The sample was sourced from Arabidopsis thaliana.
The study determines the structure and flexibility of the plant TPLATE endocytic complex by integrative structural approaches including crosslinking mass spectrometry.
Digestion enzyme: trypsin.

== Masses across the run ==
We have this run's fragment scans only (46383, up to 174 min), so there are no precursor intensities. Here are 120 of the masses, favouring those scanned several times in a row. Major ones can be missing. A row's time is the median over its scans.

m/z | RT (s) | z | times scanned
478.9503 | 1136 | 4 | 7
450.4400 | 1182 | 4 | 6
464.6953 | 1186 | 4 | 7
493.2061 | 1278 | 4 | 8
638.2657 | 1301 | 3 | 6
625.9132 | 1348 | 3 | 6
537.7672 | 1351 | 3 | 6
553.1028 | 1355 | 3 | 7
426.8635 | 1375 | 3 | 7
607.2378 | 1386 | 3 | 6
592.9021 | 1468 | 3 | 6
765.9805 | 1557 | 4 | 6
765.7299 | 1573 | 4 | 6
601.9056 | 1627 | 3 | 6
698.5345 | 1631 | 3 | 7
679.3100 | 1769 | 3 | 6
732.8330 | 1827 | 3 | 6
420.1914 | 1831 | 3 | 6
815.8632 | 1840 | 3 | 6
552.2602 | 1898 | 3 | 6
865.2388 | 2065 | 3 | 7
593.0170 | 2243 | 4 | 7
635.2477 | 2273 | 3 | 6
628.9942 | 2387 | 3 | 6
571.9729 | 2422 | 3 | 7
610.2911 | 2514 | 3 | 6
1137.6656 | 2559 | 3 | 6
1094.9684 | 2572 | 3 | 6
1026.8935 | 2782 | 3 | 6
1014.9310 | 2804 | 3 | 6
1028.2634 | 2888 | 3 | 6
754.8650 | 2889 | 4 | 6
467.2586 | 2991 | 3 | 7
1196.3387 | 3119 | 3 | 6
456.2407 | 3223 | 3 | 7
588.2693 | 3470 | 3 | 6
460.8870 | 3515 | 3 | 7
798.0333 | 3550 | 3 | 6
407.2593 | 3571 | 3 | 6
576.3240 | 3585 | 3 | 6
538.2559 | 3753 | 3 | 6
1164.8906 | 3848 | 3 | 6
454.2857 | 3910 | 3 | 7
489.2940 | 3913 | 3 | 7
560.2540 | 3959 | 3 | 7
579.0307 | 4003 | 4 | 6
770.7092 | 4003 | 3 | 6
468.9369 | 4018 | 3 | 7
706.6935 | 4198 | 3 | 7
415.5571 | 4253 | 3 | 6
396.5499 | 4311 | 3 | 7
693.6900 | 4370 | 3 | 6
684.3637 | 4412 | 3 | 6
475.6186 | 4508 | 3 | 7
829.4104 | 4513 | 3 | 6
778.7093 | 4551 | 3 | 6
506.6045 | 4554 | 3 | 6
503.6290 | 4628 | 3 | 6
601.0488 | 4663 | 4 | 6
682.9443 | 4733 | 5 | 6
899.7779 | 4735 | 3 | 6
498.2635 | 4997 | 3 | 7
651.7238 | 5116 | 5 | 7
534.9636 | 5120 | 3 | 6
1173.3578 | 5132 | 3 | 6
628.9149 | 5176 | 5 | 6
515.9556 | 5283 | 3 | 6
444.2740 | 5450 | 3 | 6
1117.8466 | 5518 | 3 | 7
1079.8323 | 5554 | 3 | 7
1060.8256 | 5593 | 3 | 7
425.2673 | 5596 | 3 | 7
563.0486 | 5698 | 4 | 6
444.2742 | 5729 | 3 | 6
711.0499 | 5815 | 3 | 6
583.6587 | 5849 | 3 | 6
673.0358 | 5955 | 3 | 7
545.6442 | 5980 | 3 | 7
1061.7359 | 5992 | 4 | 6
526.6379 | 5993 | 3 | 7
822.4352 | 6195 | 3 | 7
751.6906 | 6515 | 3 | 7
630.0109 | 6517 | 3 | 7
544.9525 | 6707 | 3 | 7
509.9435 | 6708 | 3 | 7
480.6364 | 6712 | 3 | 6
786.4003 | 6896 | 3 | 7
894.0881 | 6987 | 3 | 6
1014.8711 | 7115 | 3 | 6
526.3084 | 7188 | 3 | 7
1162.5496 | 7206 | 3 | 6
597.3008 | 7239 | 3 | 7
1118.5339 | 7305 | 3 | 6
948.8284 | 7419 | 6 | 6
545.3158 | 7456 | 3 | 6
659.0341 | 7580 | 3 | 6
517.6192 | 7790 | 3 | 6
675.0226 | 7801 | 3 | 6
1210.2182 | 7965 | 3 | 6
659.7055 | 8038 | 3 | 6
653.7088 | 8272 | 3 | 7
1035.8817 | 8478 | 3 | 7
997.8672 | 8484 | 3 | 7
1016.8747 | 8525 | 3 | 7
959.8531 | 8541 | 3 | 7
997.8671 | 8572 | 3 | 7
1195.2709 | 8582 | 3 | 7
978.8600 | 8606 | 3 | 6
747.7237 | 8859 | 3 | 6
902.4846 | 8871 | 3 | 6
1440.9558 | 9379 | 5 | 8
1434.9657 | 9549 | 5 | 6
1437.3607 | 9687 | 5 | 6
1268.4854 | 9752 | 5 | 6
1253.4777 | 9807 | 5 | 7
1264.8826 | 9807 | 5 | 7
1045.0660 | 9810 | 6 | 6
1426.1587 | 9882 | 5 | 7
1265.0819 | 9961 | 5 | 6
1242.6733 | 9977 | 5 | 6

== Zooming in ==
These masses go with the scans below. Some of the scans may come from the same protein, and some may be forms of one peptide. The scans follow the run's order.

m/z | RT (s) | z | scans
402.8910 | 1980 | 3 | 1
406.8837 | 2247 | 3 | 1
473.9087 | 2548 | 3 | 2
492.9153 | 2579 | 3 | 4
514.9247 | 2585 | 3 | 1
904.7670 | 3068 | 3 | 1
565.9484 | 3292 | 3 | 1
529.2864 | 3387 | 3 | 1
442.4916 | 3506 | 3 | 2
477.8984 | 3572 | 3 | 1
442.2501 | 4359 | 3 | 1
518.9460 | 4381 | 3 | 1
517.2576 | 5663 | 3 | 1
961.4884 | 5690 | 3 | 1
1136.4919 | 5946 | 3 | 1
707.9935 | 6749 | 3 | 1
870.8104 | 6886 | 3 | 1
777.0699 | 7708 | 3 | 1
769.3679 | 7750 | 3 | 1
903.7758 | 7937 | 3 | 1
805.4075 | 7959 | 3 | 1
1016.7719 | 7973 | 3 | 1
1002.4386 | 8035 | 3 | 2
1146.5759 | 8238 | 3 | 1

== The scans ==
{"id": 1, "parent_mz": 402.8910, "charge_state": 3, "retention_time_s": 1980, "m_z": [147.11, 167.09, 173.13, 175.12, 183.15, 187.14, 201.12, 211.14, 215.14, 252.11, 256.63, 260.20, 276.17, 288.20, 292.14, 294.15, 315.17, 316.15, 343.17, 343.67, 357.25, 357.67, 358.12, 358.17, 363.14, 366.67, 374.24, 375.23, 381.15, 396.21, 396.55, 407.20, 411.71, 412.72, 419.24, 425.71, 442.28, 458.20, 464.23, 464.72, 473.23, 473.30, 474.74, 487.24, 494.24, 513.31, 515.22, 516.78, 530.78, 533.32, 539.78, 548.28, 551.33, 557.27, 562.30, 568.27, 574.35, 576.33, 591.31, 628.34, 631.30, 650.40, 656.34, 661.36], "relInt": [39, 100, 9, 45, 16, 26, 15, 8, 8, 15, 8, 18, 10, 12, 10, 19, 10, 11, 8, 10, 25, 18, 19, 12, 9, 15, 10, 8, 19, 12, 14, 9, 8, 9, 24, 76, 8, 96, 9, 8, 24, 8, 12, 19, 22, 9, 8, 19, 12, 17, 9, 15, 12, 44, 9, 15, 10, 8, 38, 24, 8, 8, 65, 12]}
Peptide candidates:
1) RGEDVVH(cam)PLK - probable
From: Chaperone protein dnaJ 3 (ATJ3, Q94AW8) (or a close relative)
Peaks accounted for:
  147.11 y1
  260.20 y2
  276.17 y4++
  343.17 b3
  357.25 y3
  375.23 y6++
  425.71 b7++
  458.20 b4
  516.78 y9-H2O++
  530.78 b9++
  533.32 y4-H2O
  551.33 y4
  557.27 b5
  628.34 a6
  650.40 y5
  656.34 b6

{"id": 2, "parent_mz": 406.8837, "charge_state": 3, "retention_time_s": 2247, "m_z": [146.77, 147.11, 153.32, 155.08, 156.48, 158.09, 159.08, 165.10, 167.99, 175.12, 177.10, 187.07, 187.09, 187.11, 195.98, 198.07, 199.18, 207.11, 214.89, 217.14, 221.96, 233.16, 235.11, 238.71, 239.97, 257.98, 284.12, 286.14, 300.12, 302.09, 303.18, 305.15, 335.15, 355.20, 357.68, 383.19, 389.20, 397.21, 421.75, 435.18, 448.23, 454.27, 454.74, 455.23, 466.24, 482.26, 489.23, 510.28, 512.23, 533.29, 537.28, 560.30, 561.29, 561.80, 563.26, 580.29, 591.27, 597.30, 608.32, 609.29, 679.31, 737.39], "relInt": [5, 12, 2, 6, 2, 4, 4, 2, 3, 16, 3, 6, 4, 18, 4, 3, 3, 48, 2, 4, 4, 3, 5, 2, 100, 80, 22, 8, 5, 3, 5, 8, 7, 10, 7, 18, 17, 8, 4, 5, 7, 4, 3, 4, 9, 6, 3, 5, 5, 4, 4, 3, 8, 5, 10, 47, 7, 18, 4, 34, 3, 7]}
Peptide candidates:
1) PGEVVKPDSYK - confident
From: Chaperone protein dnaJ 3 (ATJ3, Q94AW8) (or a close relative)
Peaks accounted for:
  147.11 y1
  155.08 b2
  284.12 b3
  300.12 int. PDS
  305.15 y5++
  355.20 a4
  383.19 b4
  397.21 y3
  454.27 a5
  482.26 b5
  512.23 y4
  561.29 y10++
  609.29 y5
  737.39 y6

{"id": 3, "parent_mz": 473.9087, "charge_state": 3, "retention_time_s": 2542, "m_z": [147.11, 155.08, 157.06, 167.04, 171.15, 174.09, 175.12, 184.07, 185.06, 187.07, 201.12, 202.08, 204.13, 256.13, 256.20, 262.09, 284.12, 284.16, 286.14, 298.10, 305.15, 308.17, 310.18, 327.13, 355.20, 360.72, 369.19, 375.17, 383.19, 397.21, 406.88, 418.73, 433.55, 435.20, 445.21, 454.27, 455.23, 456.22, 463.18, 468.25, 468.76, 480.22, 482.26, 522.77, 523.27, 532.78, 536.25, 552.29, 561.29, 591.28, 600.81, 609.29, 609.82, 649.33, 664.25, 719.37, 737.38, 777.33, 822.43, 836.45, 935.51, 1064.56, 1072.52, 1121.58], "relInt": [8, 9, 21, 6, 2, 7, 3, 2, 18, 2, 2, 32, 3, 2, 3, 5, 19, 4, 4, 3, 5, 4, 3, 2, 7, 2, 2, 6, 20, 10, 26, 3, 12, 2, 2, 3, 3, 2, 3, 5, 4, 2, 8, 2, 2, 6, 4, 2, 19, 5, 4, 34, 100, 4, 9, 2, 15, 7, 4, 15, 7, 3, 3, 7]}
Relative to scan 2, the neutral mass is about 201.08 Da heavier. Shared peaks include that scan's y1, y3, y5, y5++, y6 and y10++.
Peptide candidates:
1) SNPGEVVKPDSYK - confident
From: Chaperone protein dnaJ 3 (ATJ3, Q94AW8)
Peaks accounted for:
  147.11 y1
  155.08 int. PG
  174.09 a2
  184.07 b2-H2O
  185.06 b2-NH3
  187.07 int. GE
  202.08 b2
  284.12 int. PGE
  286.14 int. GEV
  305.15 y5++
  310.18 y2
  369.19 y6++
  383.19 int. PGEV
  397.21 y3
  406.88 y11+++
  418.73 y7++
  463.18 int. PDSY
  482.26 int. PGEVV
  532.78 y9++
  552.29 y10-H2O++
  561.29 y10++
  591.28 y5-H2O
  600.81 y11-H2O++
  609.29 y5
  609.82 y11++
  719.37 y6-H2O
  737.38 y6
  836.45 y7
  935.51 y8
  1064.56 y9
  1121.58 y10

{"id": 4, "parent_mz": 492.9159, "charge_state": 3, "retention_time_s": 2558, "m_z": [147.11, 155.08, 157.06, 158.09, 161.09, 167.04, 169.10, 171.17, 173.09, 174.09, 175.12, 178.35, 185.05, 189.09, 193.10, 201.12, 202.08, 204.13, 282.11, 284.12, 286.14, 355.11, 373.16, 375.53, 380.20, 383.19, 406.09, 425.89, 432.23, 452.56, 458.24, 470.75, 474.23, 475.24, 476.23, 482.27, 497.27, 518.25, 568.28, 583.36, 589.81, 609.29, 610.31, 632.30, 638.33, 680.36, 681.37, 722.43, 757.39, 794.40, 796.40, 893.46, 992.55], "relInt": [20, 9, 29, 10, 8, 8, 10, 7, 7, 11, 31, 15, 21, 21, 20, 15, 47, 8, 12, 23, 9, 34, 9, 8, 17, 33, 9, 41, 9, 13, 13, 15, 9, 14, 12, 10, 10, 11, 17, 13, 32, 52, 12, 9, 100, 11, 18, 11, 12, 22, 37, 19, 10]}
Relative to scan 3, this peptide measures about 57.02 Da heavier. Shared peaks include that scan's b2, y1 and y5. Shifted by that mass, divided by the ion's charge: that scan's y6 to 794.40, y7 to 893.46, y8 to 992.55, y10++ to 589.81, y11++ to 638.33.
Peptide candidates:
1) SNPGEVVK(cam)PDSYK - likely
From: Chaperone protein dnaJ 3 (ATJ3, Q94AW8), if the peptide is right
Peaks accounted for:
  147.11 y1
  174.09 a2
  185.05 b2-NH3
  202.08 b2
  282.11 b3-NH3
  284.12 int. PGE
  286.14 int. GEV
  383.19 int. PGEV
  425.89 y11+++
  497.27 int. VK(cam)PD
  589.81 y10++
  609.29 y5
  638.33 y11++
  794.40 y6
  893.46 y7
  992.55 y8

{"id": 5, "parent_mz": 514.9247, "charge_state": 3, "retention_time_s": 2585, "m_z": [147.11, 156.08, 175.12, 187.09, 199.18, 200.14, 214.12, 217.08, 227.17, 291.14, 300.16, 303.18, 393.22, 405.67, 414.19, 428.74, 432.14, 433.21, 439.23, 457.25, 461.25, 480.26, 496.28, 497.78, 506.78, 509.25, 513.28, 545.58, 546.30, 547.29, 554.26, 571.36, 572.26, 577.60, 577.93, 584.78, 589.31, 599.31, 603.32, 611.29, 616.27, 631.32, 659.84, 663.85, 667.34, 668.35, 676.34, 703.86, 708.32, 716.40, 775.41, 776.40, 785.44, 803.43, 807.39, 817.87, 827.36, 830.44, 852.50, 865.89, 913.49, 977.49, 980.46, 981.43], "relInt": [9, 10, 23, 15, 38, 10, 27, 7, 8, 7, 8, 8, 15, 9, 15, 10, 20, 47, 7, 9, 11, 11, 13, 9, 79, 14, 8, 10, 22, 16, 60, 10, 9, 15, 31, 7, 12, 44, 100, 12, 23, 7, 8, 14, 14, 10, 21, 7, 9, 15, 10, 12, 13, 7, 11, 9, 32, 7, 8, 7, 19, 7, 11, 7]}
Peptide candidates:
1) TDERNPNIGLGNSR - confident
From: RBR-type E3 ubiquitin transferase (AXX17_At5g59710, A0A178U9G7)
Peaks accounted for:
  175.12 y1
  217.08 b2
  405.67 b7-NH3++
  414.19 b7++
  433.21 y4
  439.23 int. NPNI
  509.25 precursor-NH3+++
  546.30 y5
  603.32 y6
  616.27 b5
  663.85 y12++
  716.40 y7
  827.36 b7
  830.44 y8

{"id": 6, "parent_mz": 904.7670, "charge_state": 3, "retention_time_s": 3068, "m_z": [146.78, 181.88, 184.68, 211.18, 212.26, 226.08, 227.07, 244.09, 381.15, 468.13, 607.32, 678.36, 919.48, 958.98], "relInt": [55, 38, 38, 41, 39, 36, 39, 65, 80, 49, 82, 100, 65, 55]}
Peptide candidates:
1) ENHLLALQQQQQQQQHQQQNEN - possible
From: At1g29350/F15D2_27 (Q8W0Z3), if the peptide is right
Peaks accounted for:
  226.08 b2-H2O
  227.07 b2-NH3
  244.09 b2
  381.15 b3
  607.32 b5
  678.36 b6
  919.48 b8

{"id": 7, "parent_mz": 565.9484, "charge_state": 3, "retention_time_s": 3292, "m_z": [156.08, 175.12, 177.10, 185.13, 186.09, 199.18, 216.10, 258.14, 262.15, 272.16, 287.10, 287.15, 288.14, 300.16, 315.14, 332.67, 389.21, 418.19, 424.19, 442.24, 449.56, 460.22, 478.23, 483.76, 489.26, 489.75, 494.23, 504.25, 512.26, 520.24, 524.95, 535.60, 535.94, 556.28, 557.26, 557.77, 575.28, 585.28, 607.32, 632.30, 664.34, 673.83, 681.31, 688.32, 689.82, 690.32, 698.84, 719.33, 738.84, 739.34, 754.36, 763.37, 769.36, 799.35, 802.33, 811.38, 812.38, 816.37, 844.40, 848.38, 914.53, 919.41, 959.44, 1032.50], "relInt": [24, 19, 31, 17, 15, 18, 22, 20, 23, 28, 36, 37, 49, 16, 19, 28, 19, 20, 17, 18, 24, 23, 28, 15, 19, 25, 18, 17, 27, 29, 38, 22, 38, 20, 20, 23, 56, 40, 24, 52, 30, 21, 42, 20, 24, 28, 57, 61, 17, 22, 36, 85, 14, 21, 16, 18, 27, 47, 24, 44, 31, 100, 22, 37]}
Peptide candidates:
1) (cam)-LENIHIAESGPSESR - likely
2) LE(cam)NIHIAESGPSESR - unlikely
The doubt is over which residue is modified.
From: At1g29350/F15D2_27 (Q8W0Z3)
Peaks accounted for (best match):
  175.12 y1
  185.13 int. IA
  262.15 y2
  272.16 a2
  288.14 y5++
  300.16 b2
  332.67 b5++
  389.21 b6++
  460.22 y4-H2O
  478.23 y4
  489.26 b8++
  494.23 int. ENIH
  575.28 y5
  585.28 y11++
  632.30 y6
  664.34 b5
  690.32 y13-NH3++
  698.84 y13++
  719.33 y7
  754.36 y14-H2O++
  763.37 y14++
  848.38 y8
  919.41 y9
  1032.50 y10

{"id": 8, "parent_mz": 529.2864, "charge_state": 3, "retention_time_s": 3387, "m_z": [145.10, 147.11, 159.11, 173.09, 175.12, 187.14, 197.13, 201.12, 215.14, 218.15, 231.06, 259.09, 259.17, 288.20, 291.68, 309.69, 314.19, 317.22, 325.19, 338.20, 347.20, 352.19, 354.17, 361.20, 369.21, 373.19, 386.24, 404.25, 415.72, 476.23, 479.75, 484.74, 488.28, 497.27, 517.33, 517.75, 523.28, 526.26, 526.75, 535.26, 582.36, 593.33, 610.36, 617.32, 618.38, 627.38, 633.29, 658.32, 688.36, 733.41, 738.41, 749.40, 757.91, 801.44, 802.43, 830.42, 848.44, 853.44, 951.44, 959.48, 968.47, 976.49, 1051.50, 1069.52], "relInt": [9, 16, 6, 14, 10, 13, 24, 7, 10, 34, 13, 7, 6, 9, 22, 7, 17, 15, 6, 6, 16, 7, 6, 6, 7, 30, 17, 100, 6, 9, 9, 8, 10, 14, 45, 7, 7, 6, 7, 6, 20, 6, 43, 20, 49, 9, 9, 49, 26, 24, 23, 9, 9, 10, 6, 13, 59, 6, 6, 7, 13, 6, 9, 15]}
Peptide candidates:
1) ENSGLQPIETLSAVK - likely
From: T-complex protein 1 subunit epsilon (CCT5, O04450), if the peptide is right
Peaks accounted for:
  147.11 y1
  159.11 y3++
  259.17 y5++
  309.69 y6++
  317.22 y3
  386.24 y4-H2O
  404.25 y4
  517.33 y5
  523.28 precursor-H2O+++
  618.38 y6
  951.44 b9-NH3
  968.47 b9
  1051.50 b10-H2O
  1069.52 b10

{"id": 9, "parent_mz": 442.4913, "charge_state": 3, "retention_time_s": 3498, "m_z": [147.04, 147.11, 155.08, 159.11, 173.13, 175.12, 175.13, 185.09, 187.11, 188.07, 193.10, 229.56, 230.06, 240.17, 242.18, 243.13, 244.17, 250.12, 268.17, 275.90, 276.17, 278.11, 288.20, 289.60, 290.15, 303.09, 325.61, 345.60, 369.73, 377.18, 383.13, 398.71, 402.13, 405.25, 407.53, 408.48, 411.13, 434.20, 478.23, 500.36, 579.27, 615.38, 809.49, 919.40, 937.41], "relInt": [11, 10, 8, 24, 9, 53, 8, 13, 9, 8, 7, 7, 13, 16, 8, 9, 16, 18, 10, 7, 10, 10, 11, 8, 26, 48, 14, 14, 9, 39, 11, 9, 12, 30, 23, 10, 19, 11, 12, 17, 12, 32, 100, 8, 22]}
Peptide candidates: not identified

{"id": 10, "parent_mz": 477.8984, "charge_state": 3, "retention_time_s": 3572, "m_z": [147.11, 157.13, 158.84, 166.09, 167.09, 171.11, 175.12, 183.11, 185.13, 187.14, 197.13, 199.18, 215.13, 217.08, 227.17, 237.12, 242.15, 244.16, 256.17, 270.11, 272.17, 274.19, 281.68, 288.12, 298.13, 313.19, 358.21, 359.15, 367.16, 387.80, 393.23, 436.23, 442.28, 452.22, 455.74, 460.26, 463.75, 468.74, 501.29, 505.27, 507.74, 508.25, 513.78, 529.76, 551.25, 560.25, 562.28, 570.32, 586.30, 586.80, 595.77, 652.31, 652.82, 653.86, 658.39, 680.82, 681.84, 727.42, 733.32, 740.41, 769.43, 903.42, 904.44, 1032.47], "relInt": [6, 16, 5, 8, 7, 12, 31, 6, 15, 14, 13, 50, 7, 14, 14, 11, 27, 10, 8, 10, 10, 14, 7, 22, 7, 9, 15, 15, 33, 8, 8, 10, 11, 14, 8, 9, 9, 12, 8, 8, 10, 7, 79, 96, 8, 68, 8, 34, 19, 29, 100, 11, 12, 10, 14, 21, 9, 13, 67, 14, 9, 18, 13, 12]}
Peptide candidates:
1) AGLASEAVHC(cam)FNR - confident
From: Pentatricopeptide repeat-containing protein At1g20300, mitochondrial (At1g20300, Q9LN22)
Peaks accounted for:
  175.12 y1
  242.15 b3
  270.11 int. ASE-H2O
  288.12 int. ASE
  313.19 b4
  359.15 int. ASEA
  367.16 y5++
  436.23 y3
  452.22 y7++
  507.74 y8-H2O++
  551.25 y9-H2O++
  560.25 y9++
  595.77 y10++
  652.31 y11++
  652.82 y11++ iso1
  680.82 y12++
  733.32 y5
  903.42 y7
  1032.47 y8

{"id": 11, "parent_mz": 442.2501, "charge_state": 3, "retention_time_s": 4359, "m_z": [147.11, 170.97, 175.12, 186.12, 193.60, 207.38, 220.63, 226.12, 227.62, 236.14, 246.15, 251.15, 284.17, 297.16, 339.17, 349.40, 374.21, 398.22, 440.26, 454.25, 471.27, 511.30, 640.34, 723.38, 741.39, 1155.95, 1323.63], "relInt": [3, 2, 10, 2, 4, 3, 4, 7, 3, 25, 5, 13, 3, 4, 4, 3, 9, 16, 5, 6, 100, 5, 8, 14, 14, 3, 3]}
Peptide candidates:
1) LHFLETIPQAR - confident
From: Small ribosomal subunit protein uS4m (RPS4, Q31708)
Peaks accounted for:
  175.12 y1
  226.12 int. PQ
  227.62 y4-NH3++
  236.14 y4++
  246.15 y2
  251.15 b2
  284.17 y5-NH3++
  297.16 int. PQA
  374.21 y3
  398.22 b3
  471.27 y4
  511.30 b4
  640.34 b5
  723.38 b6-H2O
  741.39 b6

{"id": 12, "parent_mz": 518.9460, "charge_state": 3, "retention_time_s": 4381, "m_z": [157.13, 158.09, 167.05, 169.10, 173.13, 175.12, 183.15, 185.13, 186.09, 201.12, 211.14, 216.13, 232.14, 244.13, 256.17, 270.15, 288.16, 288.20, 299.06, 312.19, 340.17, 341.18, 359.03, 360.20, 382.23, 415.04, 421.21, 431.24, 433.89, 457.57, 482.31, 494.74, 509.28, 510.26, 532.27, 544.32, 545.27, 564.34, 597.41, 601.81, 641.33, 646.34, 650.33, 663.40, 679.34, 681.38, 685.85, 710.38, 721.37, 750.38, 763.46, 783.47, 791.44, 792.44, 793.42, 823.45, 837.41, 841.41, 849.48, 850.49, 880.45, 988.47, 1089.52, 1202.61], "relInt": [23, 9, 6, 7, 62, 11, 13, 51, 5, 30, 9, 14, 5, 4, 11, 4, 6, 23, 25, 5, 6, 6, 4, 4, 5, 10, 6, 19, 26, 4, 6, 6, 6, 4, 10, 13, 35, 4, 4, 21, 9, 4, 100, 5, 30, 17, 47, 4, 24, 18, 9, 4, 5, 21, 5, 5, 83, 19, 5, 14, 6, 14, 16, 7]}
Peptide candidates:
1) IAAPLTFC(cam)HIAQGR - confident
From: At3g57360 (At3g57360, Q6DBN3)
Peaks accounted for:
  157.13 a2
  158.09 y1-NH3
  169.10 int. AP
  175.12 y1
  183.15 int. PL-CO
  185.13 b2
  186.09 int. QG
  211.14 int. PL
  232.14 y2
  256.17 b3
  312.19 int. PLT
  360.20 y3
  421.21 y7++
  431.24 y4
  433.89 y11+++
  457.57 y12+++
  494.74 y8++
  544.32 y5
  545.27 y9++
  601.81 y10++
  641.33 y11-H2O++
  650.33 y11++
  681.38 y6
  685.85 y12++
  721.37 y13++
  841.41 y7
  988.47 y8
  1089.52 y9
  1202.61 y10

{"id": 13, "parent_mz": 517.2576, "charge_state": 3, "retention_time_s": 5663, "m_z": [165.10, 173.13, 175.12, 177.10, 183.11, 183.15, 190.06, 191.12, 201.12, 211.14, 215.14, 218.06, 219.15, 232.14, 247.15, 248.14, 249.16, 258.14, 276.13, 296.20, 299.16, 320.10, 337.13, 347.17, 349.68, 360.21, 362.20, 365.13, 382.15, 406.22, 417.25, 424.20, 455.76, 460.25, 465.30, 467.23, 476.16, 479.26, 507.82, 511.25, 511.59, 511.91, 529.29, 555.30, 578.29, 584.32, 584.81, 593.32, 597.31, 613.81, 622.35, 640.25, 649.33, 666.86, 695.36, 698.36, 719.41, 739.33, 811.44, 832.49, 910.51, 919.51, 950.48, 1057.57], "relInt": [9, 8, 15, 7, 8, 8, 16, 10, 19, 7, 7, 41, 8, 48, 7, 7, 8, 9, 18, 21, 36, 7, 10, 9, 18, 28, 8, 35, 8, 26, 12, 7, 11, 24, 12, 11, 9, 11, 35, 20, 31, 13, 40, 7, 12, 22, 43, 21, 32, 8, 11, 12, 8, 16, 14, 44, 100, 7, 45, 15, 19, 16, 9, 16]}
Peptide candidates:
1) C(cam)GFQFVLTHLDGR - confident
From: Chaperone protein dnaJ 3 (ATJ3, Q94AW8)
Peaks accounted for:
  175.12 y1
  190.06 a2
  218.06 b2
  219.15 int. FV-CO
  232.14 y2
  247.15 int. FV
  248.14 int. FQ-CO
  276.13 int. FQ
  299.16 y5++
  337.13 a3
  347.17 y3
  349.68 y6++
  365.13 b3
  406.22 y7++
  455.76 y8++
  460.25 y4
  476.16 b4-NH3
  511.25 precursor-H2O+++
  511.59 precursor-NH3+++
  529.29 y9++
  584.32 y10-H2O++
  584.81 y10-NH3++
  593.32 y10++
  597.31 y5
  640.25 b5
  666.86 y11++
  695.36 y12++
  698.36 y6
  739.33 b6
  811.44 y7
  910.51 y8
  1057.57 y9

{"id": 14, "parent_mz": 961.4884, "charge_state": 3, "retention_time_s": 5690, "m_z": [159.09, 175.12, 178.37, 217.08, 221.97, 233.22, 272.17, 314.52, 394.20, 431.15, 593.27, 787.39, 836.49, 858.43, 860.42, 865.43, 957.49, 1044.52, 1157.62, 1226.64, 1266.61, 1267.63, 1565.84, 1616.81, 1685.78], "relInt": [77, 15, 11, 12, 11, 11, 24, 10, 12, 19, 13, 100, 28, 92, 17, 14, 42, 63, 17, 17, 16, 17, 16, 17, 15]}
Peptide candidates:
1) DEWPSIEKPLAPSTSSLSVAPAESEVR - probable
From: At1g29350/F15D2_27 (Q8W0Z3)
Peaks accounted for:
  159.09 immonium W
  175.12 y1
  217.08 a2
  394.20 y7++
  431.15 b3
  787.39 y7
  858.43 y8
  957.49 y9
  1044.52 y10
  1157.62 y11
  1226.64 y24++
  1616.81 y16

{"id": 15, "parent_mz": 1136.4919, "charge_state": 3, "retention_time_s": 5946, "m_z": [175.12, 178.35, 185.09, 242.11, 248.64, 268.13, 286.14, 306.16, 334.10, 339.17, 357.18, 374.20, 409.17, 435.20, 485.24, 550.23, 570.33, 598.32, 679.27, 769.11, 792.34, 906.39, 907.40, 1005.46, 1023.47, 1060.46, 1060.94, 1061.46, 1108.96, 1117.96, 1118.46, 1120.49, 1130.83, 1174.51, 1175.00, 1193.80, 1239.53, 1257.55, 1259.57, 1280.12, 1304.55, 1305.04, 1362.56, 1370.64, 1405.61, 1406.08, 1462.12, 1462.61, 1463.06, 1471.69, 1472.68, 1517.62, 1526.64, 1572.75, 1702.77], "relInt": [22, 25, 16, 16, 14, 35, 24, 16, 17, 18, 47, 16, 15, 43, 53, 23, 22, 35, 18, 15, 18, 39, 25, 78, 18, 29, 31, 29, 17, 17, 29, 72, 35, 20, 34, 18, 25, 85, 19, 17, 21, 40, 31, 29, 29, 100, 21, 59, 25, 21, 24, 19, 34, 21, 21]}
Peptide candidates:
1) PSTAQLSDMEIDEC(cam)EETTLHDVNIEDEMR - confident
From: Chaperone protein dnaJ 3 (ATJ3, Q94AW8)
Peaks accounted for:
  175.12 y1
  185.09 b2
  268.13 b3-H2O
  286.14 b3
  306.16 y2
  339.17 b4-H2O
  357.18 b4
  435.20 y3
  485.24 b5
  550.23 y4
  598.32 b6
  679.27 y5
  906.39 y7
  907.40 y15-NH3++
  1005.46 y8
  1060.46 b10
  1061.46 b10 iso1
  1108.96 y18-H2O++
  1117.96 y18++
  1118.46 y18++ iso1
  1120.49 y9
  1130.83 precursor-NH3+++
  1174.51 y19++
  1175.00 y19++ iso1
  1239.53 y10-H2O
  1257.55 y10
  1304.55 y21++
  1305.04 y21++ iso1
  1370.64 y11
  1462.12 y24++
  1462.61 y24++ iso1
  1471.69 y12
  1472.68 y12 iso1
  1517.62 y25-NH3++
  1572.75 y13

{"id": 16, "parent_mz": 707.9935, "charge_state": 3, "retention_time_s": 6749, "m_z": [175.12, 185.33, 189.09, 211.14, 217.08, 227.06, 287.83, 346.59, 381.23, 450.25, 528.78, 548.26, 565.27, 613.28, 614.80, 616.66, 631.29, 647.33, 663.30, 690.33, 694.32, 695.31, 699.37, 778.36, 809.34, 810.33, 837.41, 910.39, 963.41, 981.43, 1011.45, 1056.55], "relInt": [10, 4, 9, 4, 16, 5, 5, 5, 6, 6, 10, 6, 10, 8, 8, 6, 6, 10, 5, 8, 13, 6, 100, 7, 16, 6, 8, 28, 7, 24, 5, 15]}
Peptide candidates:
1) SELETAFYSLATDEDFQR - confident
From: Tryptophan synthase beta chain 2, chloroplastic (TSB2, P25269)
Peaks accounted for:
  175.12 y1
  189.09 a2
  217.08 b2
  450.25 y3
  548.26 y4-NH3
  565.27 y4
  613.28 b6-H2O
  631.29 b6
  694.32 y5
  778.36 b7
  809.34 y6
  910.39 y7
  963.41 y8-H2O
  981.43 y8

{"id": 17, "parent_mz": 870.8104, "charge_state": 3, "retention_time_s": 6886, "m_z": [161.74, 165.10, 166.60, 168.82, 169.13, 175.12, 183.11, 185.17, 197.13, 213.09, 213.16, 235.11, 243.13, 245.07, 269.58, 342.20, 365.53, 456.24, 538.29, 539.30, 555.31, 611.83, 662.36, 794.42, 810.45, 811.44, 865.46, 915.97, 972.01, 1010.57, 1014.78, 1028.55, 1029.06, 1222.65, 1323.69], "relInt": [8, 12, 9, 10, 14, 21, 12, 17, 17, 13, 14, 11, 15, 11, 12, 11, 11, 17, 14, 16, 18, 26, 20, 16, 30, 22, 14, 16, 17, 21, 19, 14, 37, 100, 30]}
Peptide candidates:
1) VLENVLLLETYTPDSISALHNIR - confident
From: AUGMIN subunit 4 (AUG4, Q8GYM3)
Peaks accounted for:
  175.12 y1
  185.17 a2
  213.09 int. PD
  213.16 b2
  243.13 int. LE
  342.20 b3
  456.24 b4
  538.29 b5-NH3
  539.30 y4
  555.31 b5
  611.83 y11++
  662.36 y12++
  810.45 y7
  972.01 y17++
  1010.57 y9
  1028.55 y18++
  1222.65 y11
  1323.69 y12

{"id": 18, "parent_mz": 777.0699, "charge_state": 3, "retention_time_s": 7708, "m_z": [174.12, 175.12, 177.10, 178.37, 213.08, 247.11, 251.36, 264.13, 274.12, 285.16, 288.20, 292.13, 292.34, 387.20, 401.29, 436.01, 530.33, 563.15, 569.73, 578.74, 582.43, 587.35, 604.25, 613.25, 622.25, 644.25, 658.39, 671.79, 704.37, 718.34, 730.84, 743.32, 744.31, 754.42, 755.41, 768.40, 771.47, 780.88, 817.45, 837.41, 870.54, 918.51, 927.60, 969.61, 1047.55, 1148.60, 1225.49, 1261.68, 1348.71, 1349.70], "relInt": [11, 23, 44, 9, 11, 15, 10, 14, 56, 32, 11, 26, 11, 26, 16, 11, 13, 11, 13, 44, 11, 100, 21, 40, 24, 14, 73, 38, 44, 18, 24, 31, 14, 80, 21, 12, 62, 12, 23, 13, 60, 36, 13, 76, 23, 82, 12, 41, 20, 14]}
Peptide candidates:
1) (cam)-VQDDEVGDGTTSVVVLAGELLR - likely
From: T-complex protein 1 subunit beta (CCT2, Q940P8), if the peptide is right
Peaks accounted for:
  175.12 y1
  285.16 b2
  288.20 y2
  401.29 y3
  530.33 y4
  587.35 y5
  644.25 b5
  658.39 y6
  743.32 b6
  771.47 y7
  870.54 y8
  969.61 y9

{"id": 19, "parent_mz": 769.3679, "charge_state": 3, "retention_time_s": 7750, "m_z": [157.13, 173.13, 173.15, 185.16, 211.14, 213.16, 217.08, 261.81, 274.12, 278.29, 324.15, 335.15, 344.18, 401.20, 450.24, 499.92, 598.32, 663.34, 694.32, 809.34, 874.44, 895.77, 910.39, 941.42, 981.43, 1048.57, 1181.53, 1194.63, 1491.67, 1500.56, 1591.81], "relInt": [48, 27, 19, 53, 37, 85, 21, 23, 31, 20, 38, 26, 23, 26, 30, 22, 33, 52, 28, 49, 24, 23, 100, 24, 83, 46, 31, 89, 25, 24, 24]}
Against scan 16, this peptide measures about 184.12 Da heavier. Recurring here: that scan's y3, y5, y6, y7 and y8. Shifted by that mass: that scan's b2 to 401.20 (b4 here).
Peptide candidates:
1) ALSELETAFYSLATDEDFQR - probable
From: Tryptophan synthase beta chain 2, chloroplastic (TSB2, P25269)
Peaks accounted for:
  157.13 a2
  344.18 int. LET
  401.20 b4
  450.24 y3
  694.32 y5
  809.34 y6
  910.39 y7
  981.43 y8
  1181.53 y10
  1491.67 y12

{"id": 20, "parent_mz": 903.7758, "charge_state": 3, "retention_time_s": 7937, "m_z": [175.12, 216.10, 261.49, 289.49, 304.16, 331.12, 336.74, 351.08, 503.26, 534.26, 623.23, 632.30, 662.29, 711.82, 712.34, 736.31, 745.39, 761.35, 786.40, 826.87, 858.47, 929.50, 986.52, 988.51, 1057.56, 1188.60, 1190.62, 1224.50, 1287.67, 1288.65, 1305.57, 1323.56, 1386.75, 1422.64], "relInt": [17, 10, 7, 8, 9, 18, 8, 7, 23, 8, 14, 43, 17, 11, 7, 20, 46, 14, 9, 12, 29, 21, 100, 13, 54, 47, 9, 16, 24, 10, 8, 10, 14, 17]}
Peptide candidates:
1) SQDYEIGDGTTGVVVMAGALLEQAER - confident
From: T-complex protein 1 subunit epsilon (CCT5, O04450)
Peaks accounted for:
  175.12 y1
  216.10 b2
  304.16 y2
  331.12 b3
  503.26 y4
  623.23 b5
  632.30 y5
  736.31 b6
  745.39 y6
  858.47 y7
  929.50 y8
  986.52 y9
  1057.56 y10
  1188.60 y11
  1224.50 b12
  1287.67 y12
  1305.57 b13-H2O
  1323.56 b13
  1386.75 y13
  1422.64 b14

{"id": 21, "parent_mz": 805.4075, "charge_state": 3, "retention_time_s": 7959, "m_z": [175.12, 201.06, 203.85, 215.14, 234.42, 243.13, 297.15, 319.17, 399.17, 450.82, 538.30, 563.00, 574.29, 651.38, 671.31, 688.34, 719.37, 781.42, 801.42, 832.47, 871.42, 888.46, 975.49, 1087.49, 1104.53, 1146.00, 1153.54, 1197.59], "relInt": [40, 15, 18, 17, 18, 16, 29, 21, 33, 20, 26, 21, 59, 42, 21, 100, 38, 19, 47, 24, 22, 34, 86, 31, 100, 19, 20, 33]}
Peptide candidates:
1) GAPAQLIEAMNTLESSINGNLDR - confident
From: Vacuolar-sorting protein BRO1 (BRO1, F4HXZ1)
Peaks accounted for:
  175.12 y1
  215.14 int. TL
  297.15 b4
  538.30 b6
  574.29 y5
  651.38 b7
  671.31 y6-NH3
  688.34 y6
  801.42 y7
  871.42 y8-NH3
  888.46 y8
  975.49 y9
  1087.49 y10-NH3
  1104.53 y10
  1197.59 b12

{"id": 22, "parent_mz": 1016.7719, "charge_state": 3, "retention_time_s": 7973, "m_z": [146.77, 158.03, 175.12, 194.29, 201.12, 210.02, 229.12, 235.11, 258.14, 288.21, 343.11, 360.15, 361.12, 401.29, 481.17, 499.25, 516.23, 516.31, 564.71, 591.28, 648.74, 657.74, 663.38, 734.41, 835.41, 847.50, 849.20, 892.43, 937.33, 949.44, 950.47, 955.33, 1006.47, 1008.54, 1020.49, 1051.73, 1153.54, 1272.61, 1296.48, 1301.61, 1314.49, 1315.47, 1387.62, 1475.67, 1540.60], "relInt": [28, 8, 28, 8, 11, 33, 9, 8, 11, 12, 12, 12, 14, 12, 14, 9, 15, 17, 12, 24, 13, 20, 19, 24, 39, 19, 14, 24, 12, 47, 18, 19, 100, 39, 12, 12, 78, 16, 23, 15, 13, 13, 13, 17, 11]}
Peptide candidates:
1) (carb)-EGMGGGGGGHDPFDIFSSFFGGGPFGGNTSR - unlikely
From: Chaperone protein dnaJ 3 (ATJ3, Q94AW8), if the peptide is right
Peaks accounted for:
  175.12 y1
  201.12 int. DI-CO
  229.12 int. DI
  235.11 int. FS
  343.11 b3-H2O
  360.15 int. DPF
  361.12 b3
  591.28 y6
  648.74 b14-H2O++
  657.74 b14++
  835.41 y8
  892.43 y9
  937.33 b11-H2O
  949.44 y10
  955.33 b11
  1006.47 y11
  1153.54 y12
  1296.48 b14-H2O
  1314.49 b14
  1387.62 y14

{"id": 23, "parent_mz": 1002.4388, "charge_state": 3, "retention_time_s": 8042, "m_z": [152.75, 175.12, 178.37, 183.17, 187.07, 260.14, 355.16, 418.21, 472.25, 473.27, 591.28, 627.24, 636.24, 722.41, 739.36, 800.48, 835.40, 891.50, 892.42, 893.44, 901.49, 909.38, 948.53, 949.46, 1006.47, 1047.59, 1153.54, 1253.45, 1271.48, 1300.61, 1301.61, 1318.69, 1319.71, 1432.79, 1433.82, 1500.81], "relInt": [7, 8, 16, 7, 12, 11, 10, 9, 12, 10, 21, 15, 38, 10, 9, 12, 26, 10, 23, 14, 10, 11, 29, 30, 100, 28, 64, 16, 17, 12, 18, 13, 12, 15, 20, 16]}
Peptide candidates:
1) EGMGGGGGGHDPFDIFSSFFGGGPFGGNTSR - probable
From: Chaperone protein dnaJ 3 (ATJ3, Q94AW8)
Peaks accounted for:
  175.12 y1
  187.07 b2
  418.21 y8++
  591.28 y6
  627.24 b14-H2O++
  636.24 b14++
  835.40 y8
  892.42 y9
  949.46 y10
  1006.47 y11
  1153.54 y12
  1253.45 b14-H2O
  1271.48 b14
  1300.61 y13
  1301.61 y13 iso1

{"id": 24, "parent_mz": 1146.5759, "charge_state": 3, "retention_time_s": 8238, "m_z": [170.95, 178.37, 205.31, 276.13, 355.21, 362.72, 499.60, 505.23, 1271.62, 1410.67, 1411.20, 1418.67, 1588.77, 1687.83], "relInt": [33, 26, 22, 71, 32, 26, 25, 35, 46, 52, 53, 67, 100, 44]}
Peptide candidates:
1) FQSSAVAALQEAAEAYLVGLFEDTNLC(cam)AIHAK - possible
From: Histone H3-like 5 (At5g65350, Q9FKQ3) (or a close relative), if the peptide is right
Peaks accounted for:
  276.13 b2
  355.21 y3
  505.23 int. LFED
  1271.62 y11
  1418.67 y12
  1588.77 y14
  1687.83 y15

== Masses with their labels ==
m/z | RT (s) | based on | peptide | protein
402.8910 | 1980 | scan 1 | RGEDVVH(cam)PLK | ATJ3 (or a close relative)
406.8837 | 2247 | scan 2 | PGEVVKPDSYK | ATJ3 (or a close relative)
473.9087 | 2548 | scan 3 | SNPGEVVKPDSYK | ATJ3
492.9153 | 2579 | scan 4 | SNPGEVVK(cam)PDSYK (uncertain) | ATJ3, if the peptide is right
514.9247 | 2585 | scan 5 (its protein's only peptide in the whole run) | TDERNPNIGLGNSR | RBR-type E3 ubiquitin transferase (A0A178U9G7) (rests on one peptide)
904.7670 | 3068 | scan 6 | ENHLLALQQQQQQQQHQQQNEN (uncertain) | At1g29350/F15D2_27 (Q8W0Z3), if the peptide is right
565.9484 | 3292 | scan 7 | (cam)-LENIHIAESGPSESR (site uncertain) | At1g29350/F15D2_27 (Q8W0Z3)
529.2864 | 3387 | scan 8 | ENSGLQPIETLSAVK (uncertain) | CCT5, if the peptide is right
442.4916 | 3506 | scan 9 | not assigned | -
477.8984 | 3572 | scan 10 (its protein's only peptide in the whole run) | AGLASEAVHC(cam)FNR | At1g20300 (rests on one peptide)
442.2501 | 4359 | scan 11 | LHFLETIPQAR | RPS4
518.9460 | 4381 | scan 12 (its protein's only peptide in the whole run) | IAAPLTFC(cam)HIAQGR | At3g57360 (Q6DBN3) (rests on one peptide)
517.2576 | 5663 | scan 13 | C(cam)GFQFVLTHLDGR | ATJ3
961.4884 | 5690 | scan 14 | DEWPSIEKPLAPSTSSLSVAPAESEVR | At1g29350/F15D2_27 (Q8W0Z3)
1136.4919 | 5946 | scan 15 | PSTAQLSDMEIDEC(cam)EETTLHDVNIEDEMR | ATJ3
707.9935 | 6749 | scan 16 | SELETAFYSLATDEDFQR | TSB2
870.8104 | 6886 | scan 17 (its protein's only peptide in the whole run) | VLENVLLLETYTPDSISALHNIR | AUG4 (rests on one peptide)
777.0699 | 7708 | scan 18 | (cam)-VQDDEVGDGTTSVVVLAGELLR (uncertain) | CCT2, if the peptide is right
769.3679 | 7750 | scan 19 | ALSELETAFYSLATDEDFQR | TSB2
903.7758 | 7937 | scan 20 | SQDYEIGDGTTGVVVMAGALLEQAER | CCT5
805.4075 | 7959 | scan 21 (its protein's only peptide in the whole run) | GAPAQLIEAMNTLESSINGNLDR | BRO1 (rests on one peptide)
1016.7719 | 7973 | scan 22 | (carb)-EGMGGGGGGHDPFDIFSSFFGGGPFGGNTSR (only a guess) | ATJ3, if the peptide is right
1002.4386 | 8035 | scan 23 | EGMGGGGGGHDPFDIFSSFFGGGPFGGNTSR | ATJ3
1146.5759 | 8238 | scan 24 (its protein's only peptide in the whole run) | FQSSAVAALQEAAEAYLVGLFEDTNLC(cam)AIHAK (uncertain) | At5g65350 (or a close relative), if the peptide is right (rests on one peptide)

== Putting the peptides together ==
- Scans 1, 2, 3, 13, 15 and 23: 6 peptides of Chaperone protein dnaJ 3 (ATJ3, Q94AW8). These scans cover residues 81-111, 117-126, 285-297, 303-315 and 361-389 of its 420 residues. 2 of the peptides could also come from a close relative. Scans 4 and 22 may belong here too.
- Scans 7 and 14: 2 peptides of At1g29350/F15D2_27 (Q8W0Z3). These scans cover residues 233-259 and 278-292 of its 832 residues. Scan 6 may belong here too.
- Scans 16 and 19: 2 peptides of Tryptophan synthase beta chain 2, chloroplastic (TSB2, P25269). These scans cover residues 101-120 of its 475 residues.